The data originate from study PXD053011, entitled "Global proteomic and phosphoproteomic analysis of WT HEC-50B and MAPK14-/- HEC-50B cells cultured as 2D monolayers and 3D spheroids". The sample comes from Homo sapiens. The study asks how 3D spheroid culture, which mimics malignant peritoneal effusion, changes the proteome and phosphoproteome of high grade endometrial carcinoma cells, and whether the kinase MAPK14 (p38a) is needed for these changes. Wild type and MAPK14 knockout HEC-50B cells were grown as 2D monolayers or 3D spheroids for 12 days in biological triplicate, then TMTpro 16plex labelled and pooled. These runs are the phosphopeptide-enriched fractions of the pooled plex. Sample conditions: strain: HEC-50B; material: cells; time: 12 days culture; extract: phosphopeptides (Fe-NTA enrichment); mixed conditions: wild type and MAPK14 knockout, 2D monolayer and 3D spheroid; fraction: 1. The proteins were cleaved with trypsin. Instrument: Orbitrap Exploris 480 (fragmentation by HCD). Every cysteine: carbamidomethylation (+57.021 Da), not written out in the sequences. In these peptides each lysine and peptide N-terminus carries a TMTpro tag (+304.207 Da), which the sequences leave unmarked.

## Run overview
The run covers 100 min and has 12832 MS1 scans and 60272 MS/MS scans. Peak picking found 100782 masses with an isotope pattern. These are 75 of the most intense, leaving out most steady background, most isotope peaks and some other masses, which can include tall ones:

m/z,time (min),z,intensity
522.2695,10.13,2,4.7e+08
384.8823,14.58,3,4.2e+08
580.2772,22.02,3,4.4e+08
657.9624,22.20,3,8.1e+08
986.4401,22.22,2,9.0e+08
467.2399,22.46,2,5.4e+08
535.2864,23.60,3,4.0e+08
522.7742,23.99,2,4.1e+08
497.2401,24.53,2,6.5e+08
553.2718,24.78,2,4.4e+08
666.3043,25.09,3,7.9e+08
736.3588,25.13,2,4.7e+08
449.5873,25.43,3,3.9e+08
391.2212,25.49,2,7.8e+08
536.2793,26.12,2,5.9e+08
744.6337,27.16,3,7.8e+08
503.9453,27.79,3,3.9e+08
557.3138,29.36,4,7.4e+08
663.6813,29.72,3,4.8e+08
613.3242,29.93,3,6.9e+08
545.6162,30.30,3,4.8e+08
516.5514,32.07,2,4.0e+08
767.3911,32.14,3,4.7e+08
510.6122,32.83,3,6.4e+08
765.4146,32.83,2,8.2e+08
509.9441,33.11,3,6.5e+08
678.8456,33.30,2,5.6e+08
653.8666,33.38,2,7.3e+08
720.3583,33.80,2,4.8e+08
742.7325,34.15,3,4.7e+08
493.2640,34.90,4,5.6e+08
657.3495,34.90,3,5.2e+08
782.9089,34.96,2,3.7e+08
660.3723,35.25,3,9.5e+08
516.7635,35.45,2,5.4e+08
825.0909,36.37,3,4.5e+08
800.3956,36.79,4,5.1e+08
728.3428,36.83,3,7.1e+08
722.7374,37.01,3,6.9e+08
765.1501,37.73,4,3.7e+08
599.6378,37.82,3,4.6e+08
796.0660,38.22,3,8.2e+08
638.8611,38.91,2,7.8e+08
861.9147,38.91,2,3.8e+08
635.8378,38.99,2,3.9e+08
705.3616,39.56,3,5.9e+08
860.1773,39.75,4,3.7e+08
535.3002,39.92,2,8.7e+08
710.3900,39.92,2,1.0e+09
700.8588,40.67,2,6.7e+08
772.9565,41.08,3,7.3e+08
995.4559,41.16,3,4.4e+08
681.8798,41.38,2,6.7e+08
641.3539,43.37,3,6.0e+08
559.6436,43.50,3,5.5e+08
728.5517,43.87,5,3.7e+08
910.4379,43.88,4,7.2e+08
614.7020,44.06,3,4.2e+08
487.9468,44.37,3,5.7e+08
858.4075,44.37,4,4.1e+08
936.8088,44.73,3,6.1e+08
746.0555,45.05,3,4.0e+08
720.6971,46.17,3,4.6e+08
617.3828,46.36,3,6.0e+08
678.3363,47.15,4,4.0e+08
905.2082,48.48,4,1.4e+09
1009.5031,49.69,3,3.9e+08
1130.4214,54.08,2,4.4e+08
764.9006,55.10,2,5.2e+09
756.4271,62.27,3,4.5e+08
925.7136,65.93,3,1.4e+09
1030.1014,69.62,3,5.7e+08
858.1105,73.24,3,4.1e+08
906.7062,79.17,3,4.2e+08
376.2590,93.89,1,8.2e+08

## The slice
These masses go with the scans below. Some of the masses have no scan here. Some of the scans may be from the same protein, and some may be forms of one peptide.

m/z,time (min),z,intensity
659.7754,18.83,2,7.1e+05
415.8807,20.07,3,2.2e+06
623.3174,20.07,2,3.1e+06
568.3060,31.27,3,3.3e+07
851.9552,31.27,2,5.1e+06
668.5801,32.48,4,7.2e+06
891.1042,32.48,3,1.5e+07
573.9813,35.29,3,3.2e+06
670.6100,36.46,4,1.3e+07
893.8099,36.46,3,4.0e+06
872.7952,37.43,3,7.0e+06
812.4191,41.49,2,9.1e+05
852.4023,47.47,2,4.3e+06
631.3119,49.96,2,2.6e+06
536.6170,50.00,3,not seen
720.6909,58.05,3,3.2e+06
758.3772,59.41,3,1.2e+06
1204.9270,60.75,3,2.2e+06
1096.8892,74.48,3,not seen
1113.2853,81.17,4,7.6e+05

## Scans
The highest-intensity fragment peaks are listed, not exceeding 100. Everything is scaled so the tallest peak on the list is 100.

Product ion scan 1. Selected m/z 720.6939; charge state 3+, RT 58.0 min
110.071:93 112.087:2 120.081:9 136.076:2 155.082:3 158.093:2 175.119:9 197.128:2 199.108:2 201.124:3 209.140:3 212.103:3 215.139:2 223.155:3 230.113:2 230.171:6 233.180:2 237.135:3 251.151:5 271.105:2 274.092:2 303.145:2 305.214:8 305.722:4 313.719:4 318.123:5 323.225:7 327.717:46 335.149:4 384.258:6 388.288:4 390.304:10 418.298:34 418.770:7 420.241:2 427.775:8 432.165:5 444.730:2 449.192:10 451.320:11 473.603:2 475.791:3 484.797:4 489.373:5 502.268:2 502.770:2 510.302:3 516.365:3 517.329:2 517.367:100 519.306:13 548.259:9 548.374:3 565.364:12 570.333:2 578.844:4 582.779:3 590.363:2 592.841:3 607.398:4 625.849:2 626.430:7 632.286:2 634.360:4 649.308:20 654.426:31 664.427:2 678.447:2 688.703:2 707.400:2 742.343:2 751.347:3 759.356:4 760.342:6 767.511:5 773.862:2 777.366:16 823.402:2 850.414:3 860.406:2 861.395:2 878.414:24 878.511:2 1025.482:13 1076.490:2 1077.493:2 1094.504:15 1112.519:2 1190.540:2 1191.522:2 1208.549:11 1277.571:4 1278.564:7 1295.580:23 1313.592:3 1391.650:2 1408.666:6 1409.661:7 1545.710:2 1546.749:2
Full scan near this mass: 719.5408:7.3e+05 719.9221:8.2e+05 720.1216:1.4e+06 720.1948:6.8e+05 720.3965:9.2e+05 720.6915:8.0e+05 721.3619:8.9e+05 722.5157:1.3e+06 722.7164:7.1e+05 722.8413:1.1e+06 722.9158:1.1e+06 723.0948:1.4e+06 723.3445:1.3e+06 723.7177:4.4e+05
Candidate sequences:
1. IVHLSNS[+79.9663]FTQTVNCR (85%)
2. IVHLS[+79.9663]NSFTQTVNCR (10%)
Protein: Phosphatidylinositol 4-kinase type 2-beta (PI4K2B, Q8TCG2)
Peak assignments under the best match: 110.071 is immonium H, 112.087 is immonium R-NH3, 120.081 is immonium F, 158.093 is y1-NH3, 175.119 is y1, 201.124 is LS internal, 209.140 is VH-CO internal, 212.103 is TQ-H2O internal, 223.155 is HL-CO internal, 230.113 is TQ internal, 237.135 is VH internal, 251.151 is HL internal, 305.214 is whole tag, 318.123 is y2-NH3, 327.717 is b3++, 335.149 is y2, 384.258 is b4++, 390.304 is a1, 418.298 is b1, 418.770 is b5-H2O++, 427.775 is b5++, 432.165 is y3-NH3, 449.192 is y3, 475.791 is b6-H2O++, 484.797 is b6++, 489.373 is a2, 517.367 is b2, 519.306 is b7-H3PO4++, 548.259 is y4, 592.841 is b8-H3PO4++, 626.430 is a3, 632.286 is y5-NH3, 649.308 is y5, 654.426 is b3, 707.400 is b10-H3PO4++, 759.356 is y6-H2O, 760.342 is y6-NH3, 767.511 is b4, 777.366 is y6, 860.406 is y7-H2O, 861.395 is y7-NH3, 878.414 is y7, 1025.482 is y8, 1094.504 is y9-H3PO4, 1208.549 is y10-H3PO4, 1295.580 is y11-H3PO4, 1408.666 is y12-H3PO4, 1409.661 is y12-H3PO4 M+1, 1545.710 is y13-H3PO4

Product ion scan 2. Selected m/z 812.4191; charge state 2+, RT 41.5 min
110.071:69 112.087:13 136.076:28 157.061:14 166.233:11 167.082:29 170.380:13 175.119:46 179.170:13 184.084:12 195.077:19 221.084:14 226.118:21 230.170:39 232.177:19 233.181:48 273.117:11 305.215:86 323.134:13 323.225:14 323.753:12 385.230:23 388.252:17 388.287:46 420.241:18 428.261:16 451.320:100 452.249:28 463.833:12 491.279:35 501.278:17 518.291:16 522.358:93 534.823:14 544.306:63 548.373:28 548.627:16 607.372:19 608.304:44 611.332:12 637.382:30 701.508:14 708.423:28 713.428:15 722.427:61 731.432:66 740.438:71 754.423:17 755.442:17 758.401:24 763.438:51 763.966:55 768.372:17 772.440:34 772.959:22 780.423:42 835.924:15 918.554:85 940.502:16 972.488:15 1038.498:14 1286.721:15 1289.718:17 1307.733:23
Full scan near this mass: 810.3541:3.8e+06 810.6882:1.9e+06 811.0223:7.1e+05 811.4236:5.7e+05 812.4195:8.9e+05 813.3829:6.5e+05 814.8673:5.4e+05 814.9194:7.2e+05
Candidate sequences:
1. M[+15.9949]SS[+79.9663]PLADAK (85%)
2. M[+15.9949]S[+79.9663]SPLADAK (15%)
Protein: Nuclear pore complex protein Nup153 (NUP153, P49790)
Peak assignments under the best match: 305.215 is whole tag, 451.320 is y1, 452.249 is b1, 522.358 is y2, 608.304 is b3-H3PO4, 637.382 is y3, 708.423 is y4, 763.438 is prec-H3PO4++, 780.423 is prec-CH4SO++, 918.554 is y6

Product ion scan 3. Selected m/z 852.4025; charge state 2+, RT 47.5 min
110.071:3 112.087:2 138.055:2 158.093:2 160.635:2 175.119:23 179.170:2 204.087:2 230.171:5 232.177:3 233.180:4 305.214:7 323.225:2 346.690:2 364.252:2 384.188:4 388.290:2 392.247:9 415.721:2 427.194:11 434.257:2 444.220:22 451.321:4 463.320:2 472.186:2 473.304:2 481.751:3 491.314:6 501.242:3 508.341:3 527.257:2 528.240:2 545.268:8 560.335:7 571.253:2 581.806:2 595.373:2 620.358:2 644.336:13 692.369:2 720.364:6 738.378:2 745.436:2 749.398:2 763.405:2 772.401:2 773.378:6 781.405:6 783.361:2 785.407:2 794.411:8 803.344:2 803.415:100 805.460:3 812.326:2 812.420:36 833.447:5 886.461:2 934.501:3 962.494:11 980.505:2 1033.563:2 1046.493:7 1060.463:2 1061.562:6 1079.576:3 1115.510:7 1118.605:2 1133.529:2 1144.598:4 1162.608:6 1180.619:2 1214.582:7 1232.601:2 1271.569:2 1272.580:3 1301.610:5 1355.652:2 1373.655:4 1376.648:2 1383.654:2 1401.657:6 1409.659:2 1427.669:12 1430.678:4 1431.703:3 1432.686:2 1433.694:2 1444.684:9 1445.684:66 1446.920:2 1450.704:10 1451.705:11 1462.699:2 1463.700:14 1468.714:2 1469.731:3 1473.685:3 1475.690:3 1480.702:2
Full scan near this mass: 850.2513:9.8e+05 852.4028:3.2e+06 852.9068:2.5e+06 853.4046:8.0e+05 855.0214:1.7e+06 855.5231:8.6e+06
Candidate sequences:
1. SVS[+79.9663]CIEVTPGDR (99%)
Protein: Hematopoietic SH2 domain-containing protein (HSH2D, Q96JZ2)
Peak assignments: 112.087 is immonium R-NH3, 158.093 is y1-NH3, 175.119 is y1, 305.214 is whole tag, 364.252 is a1, 392.247 is b1, 427.194 is y4-NH3, 444.220 is y4, 463.320 is a2, 473.304 is b2-H2O, 491.314 is b2, 527.257 is y5-H2O, 528.240 is y5-NH3, 545.268 is y5, 560.335 is b3-H3PO4, 644.336 is y6, 720.364 is b4-H3PO4, 773.378 is y7, 803.415 is prec-H3PO4++, 833.447 is b5-H3PO4, 886.461 is y8, 962.494 is b6-H3PO4, 1046.493 is y9, 1060.463 is b6, 1061.562 is b7-H3PO4, 1115.510 is y10-H3PO4, 1162.608 is b8-H3PO4, 1214.582 is y11-H3PO4, 1431.703 is b11-H3PO4

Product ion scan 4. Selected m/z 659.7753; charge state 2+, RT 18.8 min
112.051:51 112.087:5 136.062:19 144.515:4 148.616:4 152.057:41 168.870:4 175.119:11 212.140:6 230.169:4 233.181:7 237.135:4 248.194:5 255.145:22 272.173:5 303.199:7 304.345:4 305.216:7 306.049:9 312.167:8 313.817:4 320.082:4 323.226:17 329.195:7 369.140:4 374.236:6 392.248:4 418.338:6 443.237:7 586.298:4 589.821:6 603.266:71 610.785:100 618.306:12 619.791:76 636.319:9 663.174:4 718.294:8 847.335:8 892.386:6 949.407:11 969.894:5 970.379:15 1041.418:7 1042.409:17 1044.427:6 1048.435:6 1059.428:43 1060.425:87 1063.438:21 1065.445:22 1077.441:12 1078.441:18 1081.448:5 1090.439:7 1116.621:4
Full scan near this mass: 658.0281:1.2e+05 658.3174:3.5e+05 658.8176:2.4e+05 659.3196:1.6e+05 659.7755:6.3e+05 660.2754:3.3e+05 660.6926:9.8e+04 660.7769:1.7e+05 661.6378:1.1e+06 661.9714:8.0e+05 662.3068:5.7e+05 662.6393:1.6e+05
Candidate sequences:
1. S[+79.9663]EDCGGGPR (99%)
Protein: Transcription factor 20 (TCF20, Q9UGU0)
Peak assignments: 112.087 is immonium R-NH3, 175.119 is y1, 255.145 is y2-NH3, 272.173 is y2, 305.216 is whole tag, 312.167 is y3-NH3, 329.195 is y3, 443.237 is y5, 603.266 is y6, 610.785 is prec-H3PO4++, 618.306 is b3-H3PO4, 718.294 is y7, 847.335 is y8, 892.386 is b6-H3PO4, 949.407 is b7-H3PO4

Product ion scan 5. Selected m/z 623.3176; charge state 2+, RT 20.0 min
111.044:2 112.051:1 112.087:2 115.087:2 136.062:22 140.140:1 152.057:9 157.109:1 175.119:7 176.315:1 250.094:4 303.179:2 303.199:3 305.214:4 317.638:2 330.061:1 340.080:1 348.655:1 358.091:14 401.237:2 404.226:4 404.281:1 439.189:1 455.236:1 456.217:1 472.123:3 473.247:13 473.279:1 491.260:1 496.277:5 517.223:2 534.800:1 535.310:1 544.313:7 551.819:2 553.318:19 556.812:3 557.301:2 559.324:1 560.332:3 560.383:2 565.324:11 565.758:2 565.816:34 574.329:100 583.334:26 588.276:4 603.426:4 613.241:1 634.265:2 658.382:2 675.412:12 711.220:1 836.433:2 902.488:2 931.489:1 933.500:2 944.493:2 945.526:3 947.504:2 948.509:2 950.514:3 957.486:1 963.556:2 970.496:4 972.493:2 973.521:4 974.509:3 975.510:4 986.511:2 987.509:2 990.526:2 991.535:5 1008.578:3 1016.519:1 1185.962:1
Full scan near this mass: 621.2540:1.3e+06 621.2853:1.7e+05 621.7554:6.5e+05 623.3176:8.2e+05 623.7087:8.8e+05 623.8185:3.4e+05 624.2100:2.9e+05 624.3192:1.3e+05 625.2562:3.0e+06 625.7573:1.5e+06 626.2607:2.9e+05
Candidate sequences:
1. VRDS[+79.9663]TGAR (95%)
Protein: Vigilin (HDLBP, Q00341)
Peak assignments: 112.087 is immonium R-NH3, 157.109 is y1-H2O, 175.119 is y1, 303.179 is y3, 305.214 is whole tag, 404.226 is y4, 404.281 is b1, 473.247 is y5-H3PO4, 560.383 is b2, 574.329 is prec-H3PO4++, 588.276 is y6-H3PO4, 658.382 is b3-NH3, 675.412 is b3

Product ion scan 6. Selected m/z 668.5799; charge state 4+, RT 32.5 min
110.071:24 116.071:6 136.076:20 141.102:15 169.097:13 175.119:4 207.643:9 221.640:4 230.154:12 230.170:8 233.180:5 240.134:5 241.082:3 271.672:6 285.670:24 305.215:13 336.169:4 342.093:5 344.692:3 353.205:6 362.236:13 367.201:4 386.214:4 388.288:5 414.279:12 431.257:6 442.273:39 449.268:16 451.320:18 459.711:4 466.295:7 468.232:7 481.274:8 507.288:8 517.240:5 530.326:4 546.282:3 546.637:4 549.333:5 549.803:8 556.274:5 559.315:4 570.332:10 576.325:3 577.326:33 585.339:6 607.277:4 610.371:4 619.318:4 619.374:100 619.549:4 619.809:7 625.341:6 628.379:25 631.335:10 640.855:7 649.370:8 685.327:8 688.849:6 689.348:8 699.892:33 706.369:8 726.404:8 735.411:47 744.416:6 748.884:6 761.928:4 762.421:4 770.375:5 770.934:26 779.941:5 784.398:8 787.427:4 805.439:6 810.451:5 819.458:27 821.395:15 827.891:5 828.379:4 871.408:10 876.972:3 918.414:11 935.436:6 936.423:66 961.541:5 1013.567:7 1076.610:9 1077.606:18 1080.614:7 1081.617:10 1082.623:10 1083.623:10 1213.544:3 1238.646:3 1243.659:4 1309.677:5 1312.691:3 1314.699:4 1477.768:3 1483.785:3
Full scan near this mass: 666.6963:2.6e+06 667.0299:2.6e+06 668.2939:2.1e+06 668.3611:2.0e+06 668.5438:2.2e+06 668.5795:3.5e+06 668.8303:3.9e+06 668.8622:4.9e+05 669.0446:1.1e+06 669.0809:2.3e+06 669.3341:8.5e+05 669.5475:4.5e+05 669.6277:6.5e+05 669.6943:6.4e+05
Candidate sequences:
1. GSQEDDPAATQRPPS[+79.9663]NGGAK (99%)
Protein: Transcription factor 20 (TCF20, Q9UGU0)
Peak assignments: 141.102 is PA-CO internal, 169.097 is PA internal, 240.134 is PAA internal, 305.215 is whole tag, 362.236 is b1, 386.214 is TQR internal, 431.257 is b2-H2O, 449.268 is b2, 451.320 is y1, 507.288 is y8-H3PO4++, 549.333 is a3, 556.274 is y8++, 559.315 is b3-H2O, 577.326 is b3, 585.339 is y9-H3PO4++, 619.374 is y4-NH3, 625.341 is PAATQR internal, 649.370 is y10-H3PO4++, 689.348 is b4-NH3, 699.892 is y11-H3PO4++, 706.369 is b4, 735.411 is y12-H3PO4++, 748.884 is y11++, 770.934 is y13-H3PO4++, 784.398 is y12++, 819.458 is y6-H3PO4, 821.395 is b5, 876.972 is y15-H3PO4++, 918.414 is b6-H2O, 936.423 is b6, 1013.567 is y8-H3PO4

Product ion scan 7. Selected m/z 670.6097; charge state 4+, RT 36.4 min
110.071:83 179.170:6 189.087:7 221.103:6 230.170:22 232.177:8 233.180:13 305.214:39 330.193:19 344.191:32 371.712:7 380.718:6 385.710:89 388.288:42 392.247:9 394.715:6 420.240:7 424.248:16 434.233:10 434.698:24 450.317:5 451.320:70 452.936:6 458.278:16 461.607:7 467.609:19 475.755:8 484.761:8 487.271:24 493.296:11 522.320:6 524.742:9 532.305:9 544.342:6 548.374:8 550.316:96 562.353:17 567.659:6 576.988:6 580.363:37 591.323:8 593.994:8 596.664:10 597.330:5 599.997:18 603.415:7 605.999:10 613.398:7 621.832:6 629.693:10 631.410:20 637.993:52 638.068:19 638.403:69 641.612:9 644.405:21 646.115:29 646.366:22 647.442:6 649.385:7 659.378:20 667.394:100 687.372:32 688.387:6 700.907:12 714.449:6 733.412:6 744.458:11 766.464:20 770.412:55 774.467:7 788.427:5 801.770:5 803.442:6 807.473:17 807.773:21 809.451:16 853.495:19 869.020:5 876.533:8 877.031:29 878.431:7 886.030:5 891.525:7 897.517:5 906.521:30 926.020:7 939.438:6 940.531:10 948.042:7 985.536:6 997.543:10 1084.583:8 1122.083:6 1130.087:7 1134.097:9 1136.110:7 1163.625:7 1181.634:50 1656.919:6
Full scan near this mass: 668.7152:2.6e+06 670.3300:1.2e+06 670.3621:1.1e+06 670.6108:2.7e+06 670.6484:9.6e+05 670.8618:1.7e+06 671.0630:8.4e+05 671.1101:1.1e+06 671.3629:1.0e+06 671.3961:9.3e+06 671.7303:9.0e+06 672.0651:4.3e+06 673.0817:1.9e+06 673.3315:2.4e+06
Candidate sequences:
1. STGHT[+79.9663]PTKPSGSSVSEK (98%)
Protein: Nuclear receptor coactivator 7 (NCOA7, Q8NI08)
Peak assignments: 110.071 is immonium H, 305.214 is whole tag, 344.191 is b4++, 385.710 is b5-H3PO4++, 392.247 is b1, 434.233 is b6-H3PO4++, 434.698 is b5++, 451.320 is y1, 484.761 is b7-H3PO4++, 493.296 is b2, 522.320 is a3, 524.742 is b7-H2O++, 532.305 is b3-H2O, 550.316 is b3, 562.353 is y2-H2O, 580.363 is y2, 591.323 is y9++, 613.398 is PTK-H2O internal, 631.410 is PTK internal, 646.115 is prec-H3PO4++++, 646.366 is prec-H3PO4++++ M+1, 649.385 is y3-H2O, 659.378 is a4, 667.394 is y3, 687.372 is b4, 700.907 is b8-H3PO4++, 766.464 is y4, 770.412 is b5-H3PO4, 807.473 is y10++, 853.495 is y5, 897.517 is y12-H2O++, 906.521 is y12++, 940.531 is y6, 948.042 is y13-H3PO4++, 997.543 is y7, 1084.583 is y8, 1163.625 is y9-H2O, 1181.634 is y9

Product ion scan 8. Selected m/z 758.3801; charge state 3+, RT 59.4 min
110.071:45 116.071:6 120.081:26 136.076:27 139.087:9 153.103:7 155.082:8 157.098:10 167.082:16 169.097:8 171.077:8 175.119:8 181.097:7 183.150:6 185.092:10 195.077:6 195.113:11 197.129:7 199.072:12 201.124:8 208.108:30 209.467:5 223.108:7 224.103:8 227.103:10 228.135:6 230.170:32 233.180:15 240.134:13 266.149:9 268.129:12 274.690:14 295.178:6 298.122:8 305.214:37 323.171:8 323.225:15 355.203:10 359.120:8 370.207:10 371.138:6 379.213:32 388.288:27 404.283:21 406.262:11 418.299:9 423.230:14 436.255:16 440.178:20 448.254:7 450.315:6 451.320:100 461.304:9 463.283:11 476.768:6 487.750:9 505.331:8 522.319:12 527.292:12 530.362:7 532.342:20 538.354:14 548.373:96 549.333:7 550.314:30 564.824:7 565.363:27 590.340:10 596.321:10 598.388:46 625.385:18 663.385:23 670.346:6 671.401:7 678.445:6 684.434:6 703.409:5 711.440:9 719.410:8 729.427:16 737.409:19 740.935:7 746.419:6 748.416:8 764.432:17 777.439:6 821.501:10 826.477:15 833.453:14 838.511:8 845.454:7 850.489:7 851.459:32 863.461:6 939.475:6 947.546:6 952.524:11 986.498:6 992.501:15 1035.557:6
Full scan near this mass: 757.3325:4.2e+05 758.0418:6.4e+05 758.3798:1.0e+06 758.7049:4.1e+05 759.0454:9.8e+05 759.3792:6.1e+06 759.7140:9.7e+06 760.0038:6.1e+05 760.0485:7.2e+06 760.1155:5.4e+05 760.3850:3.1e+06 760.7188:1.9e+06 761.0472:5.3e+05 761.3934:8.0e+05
Candidate sequences:
1. VQMTSPSSTGS[+79.9663]PMFK (95%)
Protein: Nuclear pore complex protein Nup153 (NUP153, P49790)
Peak assignments: 120.081 is immonium F, 305.214 is whole tag, 404.283 is b1, 448.254 is y5-H3PO4++, 451.320 is y1, 476.768 is y6-H3PO4++, 527.292 is y7-H3PO4++, 532.342 is b2, 598.388 is y2, 663.385 is b3, 729.427 is y3, 746.419 is b4-H2O, 764.432 is b4, 826.477 is y4, 833.453 is b5-H2O, 851.459 is b5, 952.524 is y6-H3PO4, 1035.557 is b7

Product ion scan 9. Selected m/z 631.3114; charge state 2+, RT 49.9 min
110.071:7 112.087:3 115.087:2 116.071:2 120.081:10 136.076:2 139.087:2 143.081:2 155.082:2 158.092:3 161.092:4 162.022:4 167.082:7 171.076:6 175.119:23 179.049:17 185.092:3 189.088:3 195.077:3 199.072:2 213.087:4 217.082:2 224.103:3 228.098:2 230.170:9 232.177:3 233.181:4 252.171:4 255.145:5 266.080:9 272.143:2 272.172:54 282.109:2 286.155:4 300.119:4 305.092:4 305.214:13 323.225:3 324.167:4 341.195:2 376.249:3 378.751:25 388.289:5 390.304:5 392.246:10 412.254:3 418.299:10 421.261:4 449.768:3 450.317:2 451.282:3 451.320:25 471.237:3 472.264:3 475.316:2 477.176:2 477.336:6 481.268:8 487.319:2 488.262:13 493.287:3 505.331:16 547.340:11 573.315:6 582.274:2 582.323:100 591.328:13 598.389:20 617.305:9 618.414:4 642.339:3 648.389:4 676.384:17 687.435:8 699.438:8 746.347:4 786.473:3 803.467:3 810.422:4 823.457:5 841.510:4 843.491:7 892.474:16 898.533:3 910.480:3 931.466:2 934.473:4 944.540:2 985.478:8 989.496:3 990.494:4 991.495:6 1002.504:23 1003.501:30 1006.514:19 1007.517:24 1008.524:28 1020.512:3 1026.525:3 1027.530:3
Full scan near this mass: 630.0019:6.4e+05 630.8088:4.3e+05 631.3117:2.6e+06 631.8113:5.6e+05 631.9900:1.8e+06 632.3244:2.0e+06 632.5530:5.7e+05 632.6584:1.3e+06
Candidate sequences:
1. LEEFS[+79.9663]PR (85%)
2. anything else (15%)
Protein: Transcription factor 20 (TCF20, Q9UGU0) (or a close relative)
Peak assignments: 112.087 is immonium R-NH3, 120.081 is immonium F, 158.092 is y1-NH3, 175.119 is y1, 255.145 is y2-NH3, 272.172 is y2, 305.214 is whole tag, 341.195 is y3-H3PO4, 390.304 is a1, 418.299 is b1, 488.262 is y4-H3PO4, 547.340 is b2, 582.323 is prec-H3PO4++, 617.305 is y5-H3PO4, 648.389 is a3, 676.384 is b3, 746.347 is y6-H3PO4, 823.457 is b4, 892.474 is b5-H3PO4

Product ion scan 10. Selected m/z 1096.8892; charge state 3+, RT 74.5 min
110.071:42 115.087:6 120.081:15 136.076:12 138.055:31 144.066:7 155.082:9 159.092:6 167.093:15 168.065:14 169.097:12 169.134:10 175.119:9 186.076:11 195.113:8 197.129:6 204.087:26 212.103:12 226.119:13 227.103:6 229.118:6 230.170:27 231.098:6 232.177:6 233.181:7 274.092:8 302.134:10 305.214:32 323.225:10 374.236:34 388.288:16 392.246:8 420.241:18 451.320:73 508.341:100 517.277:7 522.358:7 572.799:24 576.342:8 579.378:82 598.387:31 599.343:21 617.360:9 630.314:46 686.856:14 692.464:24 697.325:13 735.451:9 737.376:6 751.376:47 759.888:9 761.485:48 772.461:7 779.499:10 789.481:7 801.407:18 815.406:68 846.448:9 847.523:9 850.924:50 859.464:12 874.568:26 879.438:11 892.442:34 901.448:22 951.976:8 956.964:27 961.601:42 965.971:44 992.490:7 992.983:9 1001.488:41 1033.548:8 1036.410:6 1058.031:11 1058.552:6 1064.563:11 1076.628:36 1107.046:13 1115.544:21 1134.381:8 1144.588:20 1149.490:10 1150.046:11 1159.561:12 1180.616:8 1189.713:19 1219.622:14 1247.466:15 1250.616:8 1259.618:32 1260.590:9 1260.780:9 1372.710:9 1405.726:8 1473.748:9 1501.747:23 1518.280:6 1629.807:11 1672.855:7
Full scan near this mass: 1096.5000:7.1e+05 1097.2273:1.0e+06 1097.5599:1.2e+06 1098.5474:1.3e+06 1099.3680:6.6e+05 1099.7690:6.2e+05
Candidate sequences:
1. DRPVAGEDDLEQATEALDSIS[+79.9663]LAGK (98%)
Protein: WD repeat-containing protein 81 (WDR81, Q562E7)
Peak assignments: 169.134 is PV-CO internal, 197.129 is PV internal, 229.118 is DL internal, 231.098 is TE internal, 302.134 is ATE internal, 305.214 is whole tag, 392.246 is a1, 420.241 is b1, 451.320 is y1, 508.341 is y2, 572.799 is b8++, 576.342 is b2, 579.378 is y3, 630.314 is b9++, 686.856 is b10++, 692.464 is y4, 751.376 is b11++, 761.485 is y5-H3PO4, 772.461 is b4, 815.406 is b12++, 850.924 is b13++, 859.464 is y5, 874.568 is y6-H3PO4, 892.442 is b14-H2O++, 901.448 is b14++, 956.964 is b15-H2O++, 961.601 is y7-H3PO4, 965.971 is b15++, 992.490 is b16-H2O++, 992.983 is b16-NH3++, 1001.488 is b16++, 1058.031 is b17++, 1076.628 is y8-H3PO4, 1115.544 is b18++, 1144.588 is b8, 1150.046 is b19-H2O++, 1189.713 is y9-H3PO4, 1259.618 is b9, 1372.710 is b10, 1473.748 is a11, 1501.747 is b11, 1629.807 is b12

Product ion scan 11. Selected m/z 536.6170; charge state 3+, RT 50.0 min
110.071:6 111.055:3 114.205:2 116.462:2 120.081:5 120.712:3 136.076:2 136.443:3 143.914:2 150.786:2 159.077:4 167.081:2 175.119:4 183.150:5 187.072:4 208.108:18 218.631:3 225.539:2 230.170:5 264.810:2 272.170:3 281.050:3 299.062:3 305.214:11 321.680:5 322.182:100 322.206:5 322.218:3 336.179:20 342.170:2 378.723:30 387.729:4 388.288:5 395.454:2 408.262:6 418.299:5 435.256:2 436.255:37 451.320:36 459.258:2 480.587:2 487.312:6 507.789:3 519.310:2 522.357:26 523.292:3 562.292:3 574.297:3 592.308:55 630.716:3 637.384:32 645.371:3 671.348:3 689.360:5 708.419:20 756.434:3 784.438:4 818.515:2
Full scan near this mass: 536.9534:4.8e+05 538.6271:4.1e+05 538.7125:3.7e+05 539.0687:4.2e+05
Against scan 2, the neutral mass is about 15.99 Da lighter. The peaks in common include that scan's y1, y2, y3 and y4. Moved by the same mass: that scan's b1 to 436.255.
Candidate sequences:
1. MSS[+79.9663]PLADAK (98%)
Protein: Nuclear pore complex protein Nup153 (NUP153, P49790)
Peak assignments: 159.077 is AD-CO internal, 187.072 is AD internal, 305.214 is whole tag, 408.262 is a1, 436.255 is b1, 451.320 is y1, 522.357 is y2, 523.292 is b2, 592.308 is b3-H3PO4, 637.384 is y3, 689.360 is b4-H3PO4, 708.419 is y4

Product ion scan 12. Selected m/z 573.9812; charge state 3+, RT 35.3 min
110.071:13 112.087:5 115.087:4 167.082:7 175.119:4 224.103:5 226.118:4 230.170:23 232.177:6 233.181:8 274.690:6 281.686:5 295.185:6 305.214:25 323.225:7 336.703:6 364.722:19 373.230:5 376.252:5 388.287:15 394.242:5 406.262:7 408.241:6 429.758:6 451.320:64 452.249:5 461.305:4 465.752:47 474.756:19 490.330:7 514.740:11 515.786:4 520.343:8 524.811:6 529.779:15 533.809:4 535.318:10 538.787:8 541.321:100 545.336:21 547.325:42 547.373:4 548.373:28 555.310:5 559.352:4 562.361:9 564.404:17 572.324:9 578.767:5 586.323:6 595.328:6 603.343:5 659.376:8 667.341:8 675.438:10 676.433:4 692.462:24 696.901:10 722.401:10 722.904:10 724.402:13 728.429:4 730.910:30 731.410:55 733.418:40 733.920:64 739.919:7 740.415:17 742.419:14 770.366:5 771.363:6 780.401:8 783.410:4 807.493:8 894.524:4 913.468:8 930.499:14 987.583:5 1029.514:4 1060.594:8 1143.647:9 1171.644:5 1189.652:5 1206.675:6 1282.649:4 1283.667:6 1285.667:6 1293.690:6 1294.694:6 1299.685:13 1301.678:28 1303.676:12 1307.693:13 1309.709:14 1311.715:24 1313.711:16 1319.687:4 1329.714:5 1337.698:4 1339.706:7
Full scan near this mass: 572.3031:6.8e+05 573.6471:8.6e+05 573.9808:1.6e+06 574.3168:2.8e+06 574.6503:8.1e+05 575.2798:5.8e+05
Candidate sequences:
1. TRPS[+79.9663]SDQLK (98%)
Protein: Spartin (SPART, Q8N0X7)
Peak assignments: 112.087 is immonium R-NH3, 281.686 is b2++, 305.214 is whole tag, 364.722 is b4-H3PO4++, 406.262 is b1, 408.241 is b5-H3PO4++, 451.320 is y1, 465.752 is b6-H3PO4++, 514.740 is b6++, 529.779 is b7-H3PO4++, 541.321 is prec-H3PO4+++, 545.336 is b2-NH3, 547.373 is y2-NH3, 562.361 is b2, 564.404 is y2, 578.767 is b7++, 586.323 is b8-H3PO4++, 675.438 is y3-NH3, 692.462 is y3, 807.493 is y4, 894.524 is y5, 930.499 is b6-H3PO4, 1060.594 is y7-H3PO4, 1171.644 is b8-H3PO4

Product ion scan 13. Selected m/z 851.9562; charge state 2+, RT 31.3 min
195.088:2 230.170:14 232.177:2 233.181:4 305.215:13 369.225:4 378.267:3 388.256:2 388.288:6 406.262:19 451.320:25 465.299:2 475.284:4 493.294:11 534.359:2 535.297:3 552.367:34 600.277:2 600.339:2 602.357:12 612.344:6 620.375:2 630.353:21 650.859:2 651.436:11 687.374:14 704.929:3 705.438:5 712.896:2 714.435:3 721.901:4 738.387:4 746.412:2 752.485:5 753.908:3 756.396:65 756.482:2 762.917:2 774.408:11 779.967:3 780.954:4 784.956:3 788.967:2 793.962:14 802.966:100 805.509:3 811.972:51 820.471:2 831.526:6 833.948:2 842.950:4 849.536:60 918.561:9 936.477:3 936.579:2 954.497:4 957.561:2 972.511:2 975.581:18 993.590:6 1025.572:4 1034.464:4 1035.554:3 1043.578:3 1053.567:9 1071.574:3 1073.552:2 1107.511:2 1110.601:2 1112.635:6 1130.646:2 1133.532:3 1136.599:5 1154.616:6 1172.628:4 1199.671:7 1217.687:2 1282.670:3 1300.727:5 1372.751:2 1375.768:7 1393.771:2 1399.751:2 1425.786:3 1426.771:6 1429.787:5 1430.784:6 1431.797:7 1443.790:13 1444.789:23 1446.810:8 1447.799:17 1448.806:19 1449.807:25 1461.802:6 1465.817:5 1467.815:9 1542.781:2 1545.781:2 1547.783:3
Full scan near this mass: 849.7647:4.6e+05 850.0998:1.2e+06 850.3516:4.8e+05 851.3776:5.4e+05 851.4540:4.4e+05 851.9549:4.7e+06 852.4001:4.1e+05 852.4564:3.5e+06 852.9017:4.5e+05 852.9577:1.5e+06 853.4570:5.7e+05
Candidate sequences:
1. TSHGS[+79.9663]PTVTK (99%)
Protein: Nuclear receptor coactivator 7 (NCOA7, Q8NI08)
Peak assignments: 195.088 is HG internal, 305.215 is whole tag, 378.267 is a1, 406.262 is b1, 451.320 is y1, 465.299 is a2, 475.284 is b2-H2O, 493.294 is b2, 534.359 is y2-H2O, 552.367 is y2, 600.339 is y9-H3PO4++, 602.357 is a3, 612.344 is b3-H2O, 630.353 is b3, 651.436 is y3, 687.374 is b4, 752.485 is y4, 756.396 is b5-H3PO4, 802.966 is prec-H3PO4++, 831.526 is y5-H2O, 842.950 is prec-H2O++, 849.536 is y5, 918.561 is y6-H3PO4, 954.497 is b7-H3PO4, 975.581 is y7-H3PO4, 1034.464 is b7-H2O, 1053.567 is b8-H3PO4, 1073.552 is y7, 1112.635 is y8-H3PO4, 1133.532 is b8-H2O, 1154.616 is b9-H3PO4, 1199.671 is y9-H3PO4

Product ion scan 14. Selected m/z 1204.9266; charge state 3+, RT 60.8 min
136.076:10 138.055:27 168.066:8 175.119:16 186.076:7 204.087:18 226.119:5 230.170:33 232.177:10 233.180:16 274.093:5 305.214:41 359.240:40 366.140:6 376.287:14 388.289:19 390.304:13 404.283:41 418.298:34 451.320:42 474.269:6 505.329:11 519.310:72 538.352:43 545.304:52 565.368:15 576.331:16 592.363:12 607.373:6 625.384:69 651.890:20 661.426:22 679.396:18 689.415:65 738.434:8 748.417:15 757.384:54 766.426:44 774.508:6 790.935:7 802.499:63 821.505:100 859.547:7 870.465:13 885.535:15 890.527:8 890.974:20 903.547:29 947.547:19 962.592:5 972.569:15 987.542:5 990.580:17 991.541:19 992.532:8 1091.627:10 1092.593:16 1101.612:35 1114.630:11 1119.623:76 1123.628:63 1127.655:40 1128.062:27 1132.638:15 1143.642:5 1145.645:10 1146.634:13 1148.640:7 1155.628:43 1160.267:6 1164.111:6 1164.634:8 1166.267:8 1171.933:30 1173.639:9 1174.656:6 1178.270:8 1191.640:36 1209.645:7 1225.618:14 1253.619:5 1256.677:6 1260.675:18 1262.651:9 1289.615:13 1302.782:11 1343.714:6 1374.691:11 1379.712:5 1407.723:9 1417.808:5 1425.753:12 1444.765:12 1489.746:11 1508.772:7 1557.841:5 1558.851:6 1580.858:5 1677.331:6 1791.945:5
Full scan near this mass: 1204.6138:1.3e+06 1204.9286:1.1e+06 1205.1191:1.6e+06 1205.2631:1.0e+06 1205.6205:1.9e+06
Candidate sequences:
1. LSSSSPGATVS[+79.9663]PSSSDAEYDKLPDADLAR with an M+1 precursor (40%)
2. LSSSSPGATVSPS[+79.9663]SSDAEYDKLPDADLAR with an M+1 precursor (20%)
3. LSSSSPGATVSPSSS[+79.9663]DAEYDKLPDADLAR with an M+1 precursor (20%)
4. LSSSSPGATVSPSS[+79.9663]SDAEYDKLPDADLAR with an M+1 precursor (15%)
Protein: Nuclear receptor coactivator 7 (NCOA7, Q8NI08)
Peak assignments under the best match: 136.076 is immonium Y, 175.119 is y1, 226.119 is PGA internal, 305.214 is whole tag, 359.240 is y3, 390.304 is a1, 418.298 is b1, 474.269 is y4, 505.329 is b2, 545.304 is y5, 592.363 is b3, 651.890 is y9++, 679.396 is b4, 738.434 is a5, 748.417 is b5-H2O, 757.384 is y7, 766.426 is b5, 790.935 is y11++, 870.465 is y8, 890.974 is y13++, 991.541 is b8, 1092.593 is b9, 1171.933 is prec-H3PO4+++, 1173.639 is b10-H2O, 1260.675 is b11-H3PO4, 1302.782 is y9, 1374.691 is y24-H3PO4++, 1417.808 is y10, 1444.765 is b13-H3PO4, 1580.858 is y11

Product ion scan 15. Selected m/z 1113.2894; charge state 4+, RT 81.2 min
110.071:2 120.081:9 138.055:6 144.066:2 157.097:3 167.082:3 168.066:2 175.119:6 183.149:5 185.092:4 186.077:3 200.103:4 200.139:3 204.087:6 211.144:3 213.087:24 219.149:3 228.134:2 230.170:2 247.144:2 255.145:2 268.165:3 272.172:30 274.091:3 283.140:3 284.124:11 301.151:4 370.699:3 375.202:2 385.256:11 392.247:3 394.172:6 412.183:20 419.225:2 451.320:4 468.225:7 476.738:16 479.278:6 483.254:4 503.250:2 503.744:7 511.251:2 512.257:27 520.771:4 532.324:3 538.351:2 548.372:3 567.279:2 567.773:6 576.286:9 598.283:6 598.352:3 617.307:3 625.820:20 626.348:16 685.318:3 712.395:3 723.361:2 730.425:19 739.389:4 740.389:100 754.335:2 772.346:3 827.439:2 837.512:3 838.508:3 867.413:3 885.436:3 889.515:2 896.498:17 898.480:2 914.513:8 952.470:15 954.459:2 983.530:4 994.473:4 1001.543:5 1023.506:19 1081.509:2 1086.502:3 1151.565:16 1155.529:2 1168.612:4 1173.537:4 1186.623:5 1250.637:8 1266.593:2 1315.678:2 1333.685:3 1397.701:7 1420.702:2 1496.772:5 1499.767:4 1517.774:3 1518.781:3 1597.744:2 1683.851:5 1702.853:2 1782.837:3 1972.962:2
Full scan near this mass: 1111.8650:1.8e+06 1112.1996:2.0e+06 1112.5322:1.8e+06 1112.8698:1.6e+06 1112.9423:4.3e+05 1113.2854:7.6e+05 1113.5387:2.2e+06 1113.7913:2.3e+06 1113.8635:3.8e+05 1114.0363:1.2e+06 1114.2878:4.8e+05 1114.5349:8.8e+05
Candidate sequences:
1. SSFNPDAQVFVPIGSQDSSLSNSPSPSFGQSPS[+79.9663]PTFIPR (65%)
2. SSFNPDAQVFVPIGSQDSSLSNSPSPSFGQS[+79.9663]PSPTFIPR (10%)
3. SSFNPDAQVFVPIGSQDSSLSNSPS[+79.9663]PSFGQSPSPTFIPR (10%)
Protein: Protein Tob2 (TOB2, Q14106)
Peak assignments under the best match: 120.081 is immonium F, 157.097 is SP-CO internal, 167.082 is SP-H2O internal, 175.119 is y1, 183.149 is PI-CO internal, 185.092 is SP internal, 200.103 is AQ internal, 200.139 is QV-CO internal, 211.144 is PI internal, 213.087 is PD internal, 219.149 is VF-CO internal, 228.134 is QV internal, 247.144 is VF internal, 255.145 is y2-NH3, 268.165 is PIG internal, 272.172 is y2, 284.124 is PDA internal, 375.202 is QVF internal, 385.256 is y3, 392.247 is b1, 412.183 is PDAQ internal, 479.278 is b2, 483.254 is PIGSQ internal, 511.251 is PDAQV internal, 532.324 is y4, 598.283 is PIGSQD internal, 598.352 is a3, 626.348 is b3, 712.395 is a4, 723.361 is b4-NH3, 730.425 is y6, 740.389 is b4, 896.498 is y8-H3PO4, 952.470 is b6, 983.530 is y9-H3PO4, 994.473 is y8, 1023.506 is b7, 1081.509 is y9, 1151.565 is b8, 1168.612 is y11-H3PO4, 1250.637 is b9, 1266.593 is y11, 1315.678 is y12-H3PO4, 1397.701 is b10, 1496.772 is b11, 1499.767 is y14-H3PO4, 1597.744 is y14, 1683.851 is y16-H3PO4

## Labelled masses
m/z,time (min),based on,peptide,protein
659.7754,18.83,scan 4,S[+79.9663]EDCGGGPR,TCF20
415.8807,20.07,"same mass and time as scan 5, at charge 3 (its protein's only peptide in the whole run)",VRDS[+79.9663]TGAR,HDLBP (rests on one peptide)
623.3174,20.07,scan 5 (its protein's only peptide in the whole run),VRDS[+79.9663]TGAR,HDLBP (rests on one peptide)
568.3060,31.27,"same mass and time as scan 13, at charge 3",TSHGS[+79.9663]PTVTK,NCOA7
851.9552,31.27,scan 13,TSHGS[+79.9663]PTVTK,NCOA7
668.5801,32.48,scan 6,GSQEDDPAATQRPPS[+79.9663]NGGAK,TCF20
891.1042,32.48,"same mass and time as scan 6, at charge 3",GSQEDDPAATQRPPS[+79.9663]NGGAK,TCF20
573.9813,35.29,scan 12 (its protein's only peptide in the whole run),TRPS[+79.9663]SDQLK,SPART (rests on one peptide)
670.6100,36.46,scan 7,STGHT[+79.9663]PTKPSGSSVSEK,NCOA7
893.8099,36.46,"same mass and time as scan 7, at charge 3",STGHT[+79.9663]PTKPSGSSVSEK,NCOA7
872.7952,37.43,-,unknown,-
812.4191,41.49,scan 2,M[+15.9949]SS[+79.9663]PLADAK (site uncertain),NUP153
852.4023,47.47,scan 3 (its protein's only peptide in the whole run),SVS[+79.9663]CIEVTPGDR,HSH2D (rests on one peptide)
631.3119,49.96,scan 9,LEEFS[+79.9663]PR,TCF20 (or a close relative)
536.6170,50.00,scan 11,MSS[+79.9663]PLADAK,NUP153
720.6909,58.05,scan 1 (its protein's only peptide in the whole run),IVHLSNS[+79.9663]FTQTVNCR (site uncertain),PI4K2B (rests on one peptide)
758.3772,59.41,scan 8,VQMTSPSSTGS[+79.9663]PMFK,NUP153
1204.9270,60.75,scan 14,LSSSSPGATVS[+79.9663]PSSSDAEYDKLPDADLAR with an M+1 precursor (site uncertain),NCOA7
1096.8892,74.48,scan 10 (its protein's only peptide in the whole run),DRPVAGEDDLEQATEALDSIS[+79.9663]LAGK,WDR81 (rests on one peptide)
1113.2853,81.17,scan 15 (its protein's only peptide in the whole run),SSFNPDAQVFVPIGSQDSSLSNSPSPSFGQSPS[+79.9663]PTFIPR (site uncertain),TOB2 (rests on one peptide)

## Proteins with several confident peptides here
- Scans 2, 8 and 11: 2 peptides of Nuclear pore complex protein Nup153 (NUP153, P49790). These scans cover residues 318-326 and 512-526 of its 1475 residues.
- Scans 4, 6 and 9: 3 peptides of Transcription factor 20 (TCF20, Q9UGU0). These scans cover residues 27-33, 626-645 and 1792-1800 of its 1960 residues. 1 of the peptides could also come from a close relative.
- Scans 7, 13 and 14: 3 peptides of Nuclear receptor coactivator 7 (NCOA7, Q8NI08). These scans cover residues 169-197, 354-370 and 380-389 of its 942 residues.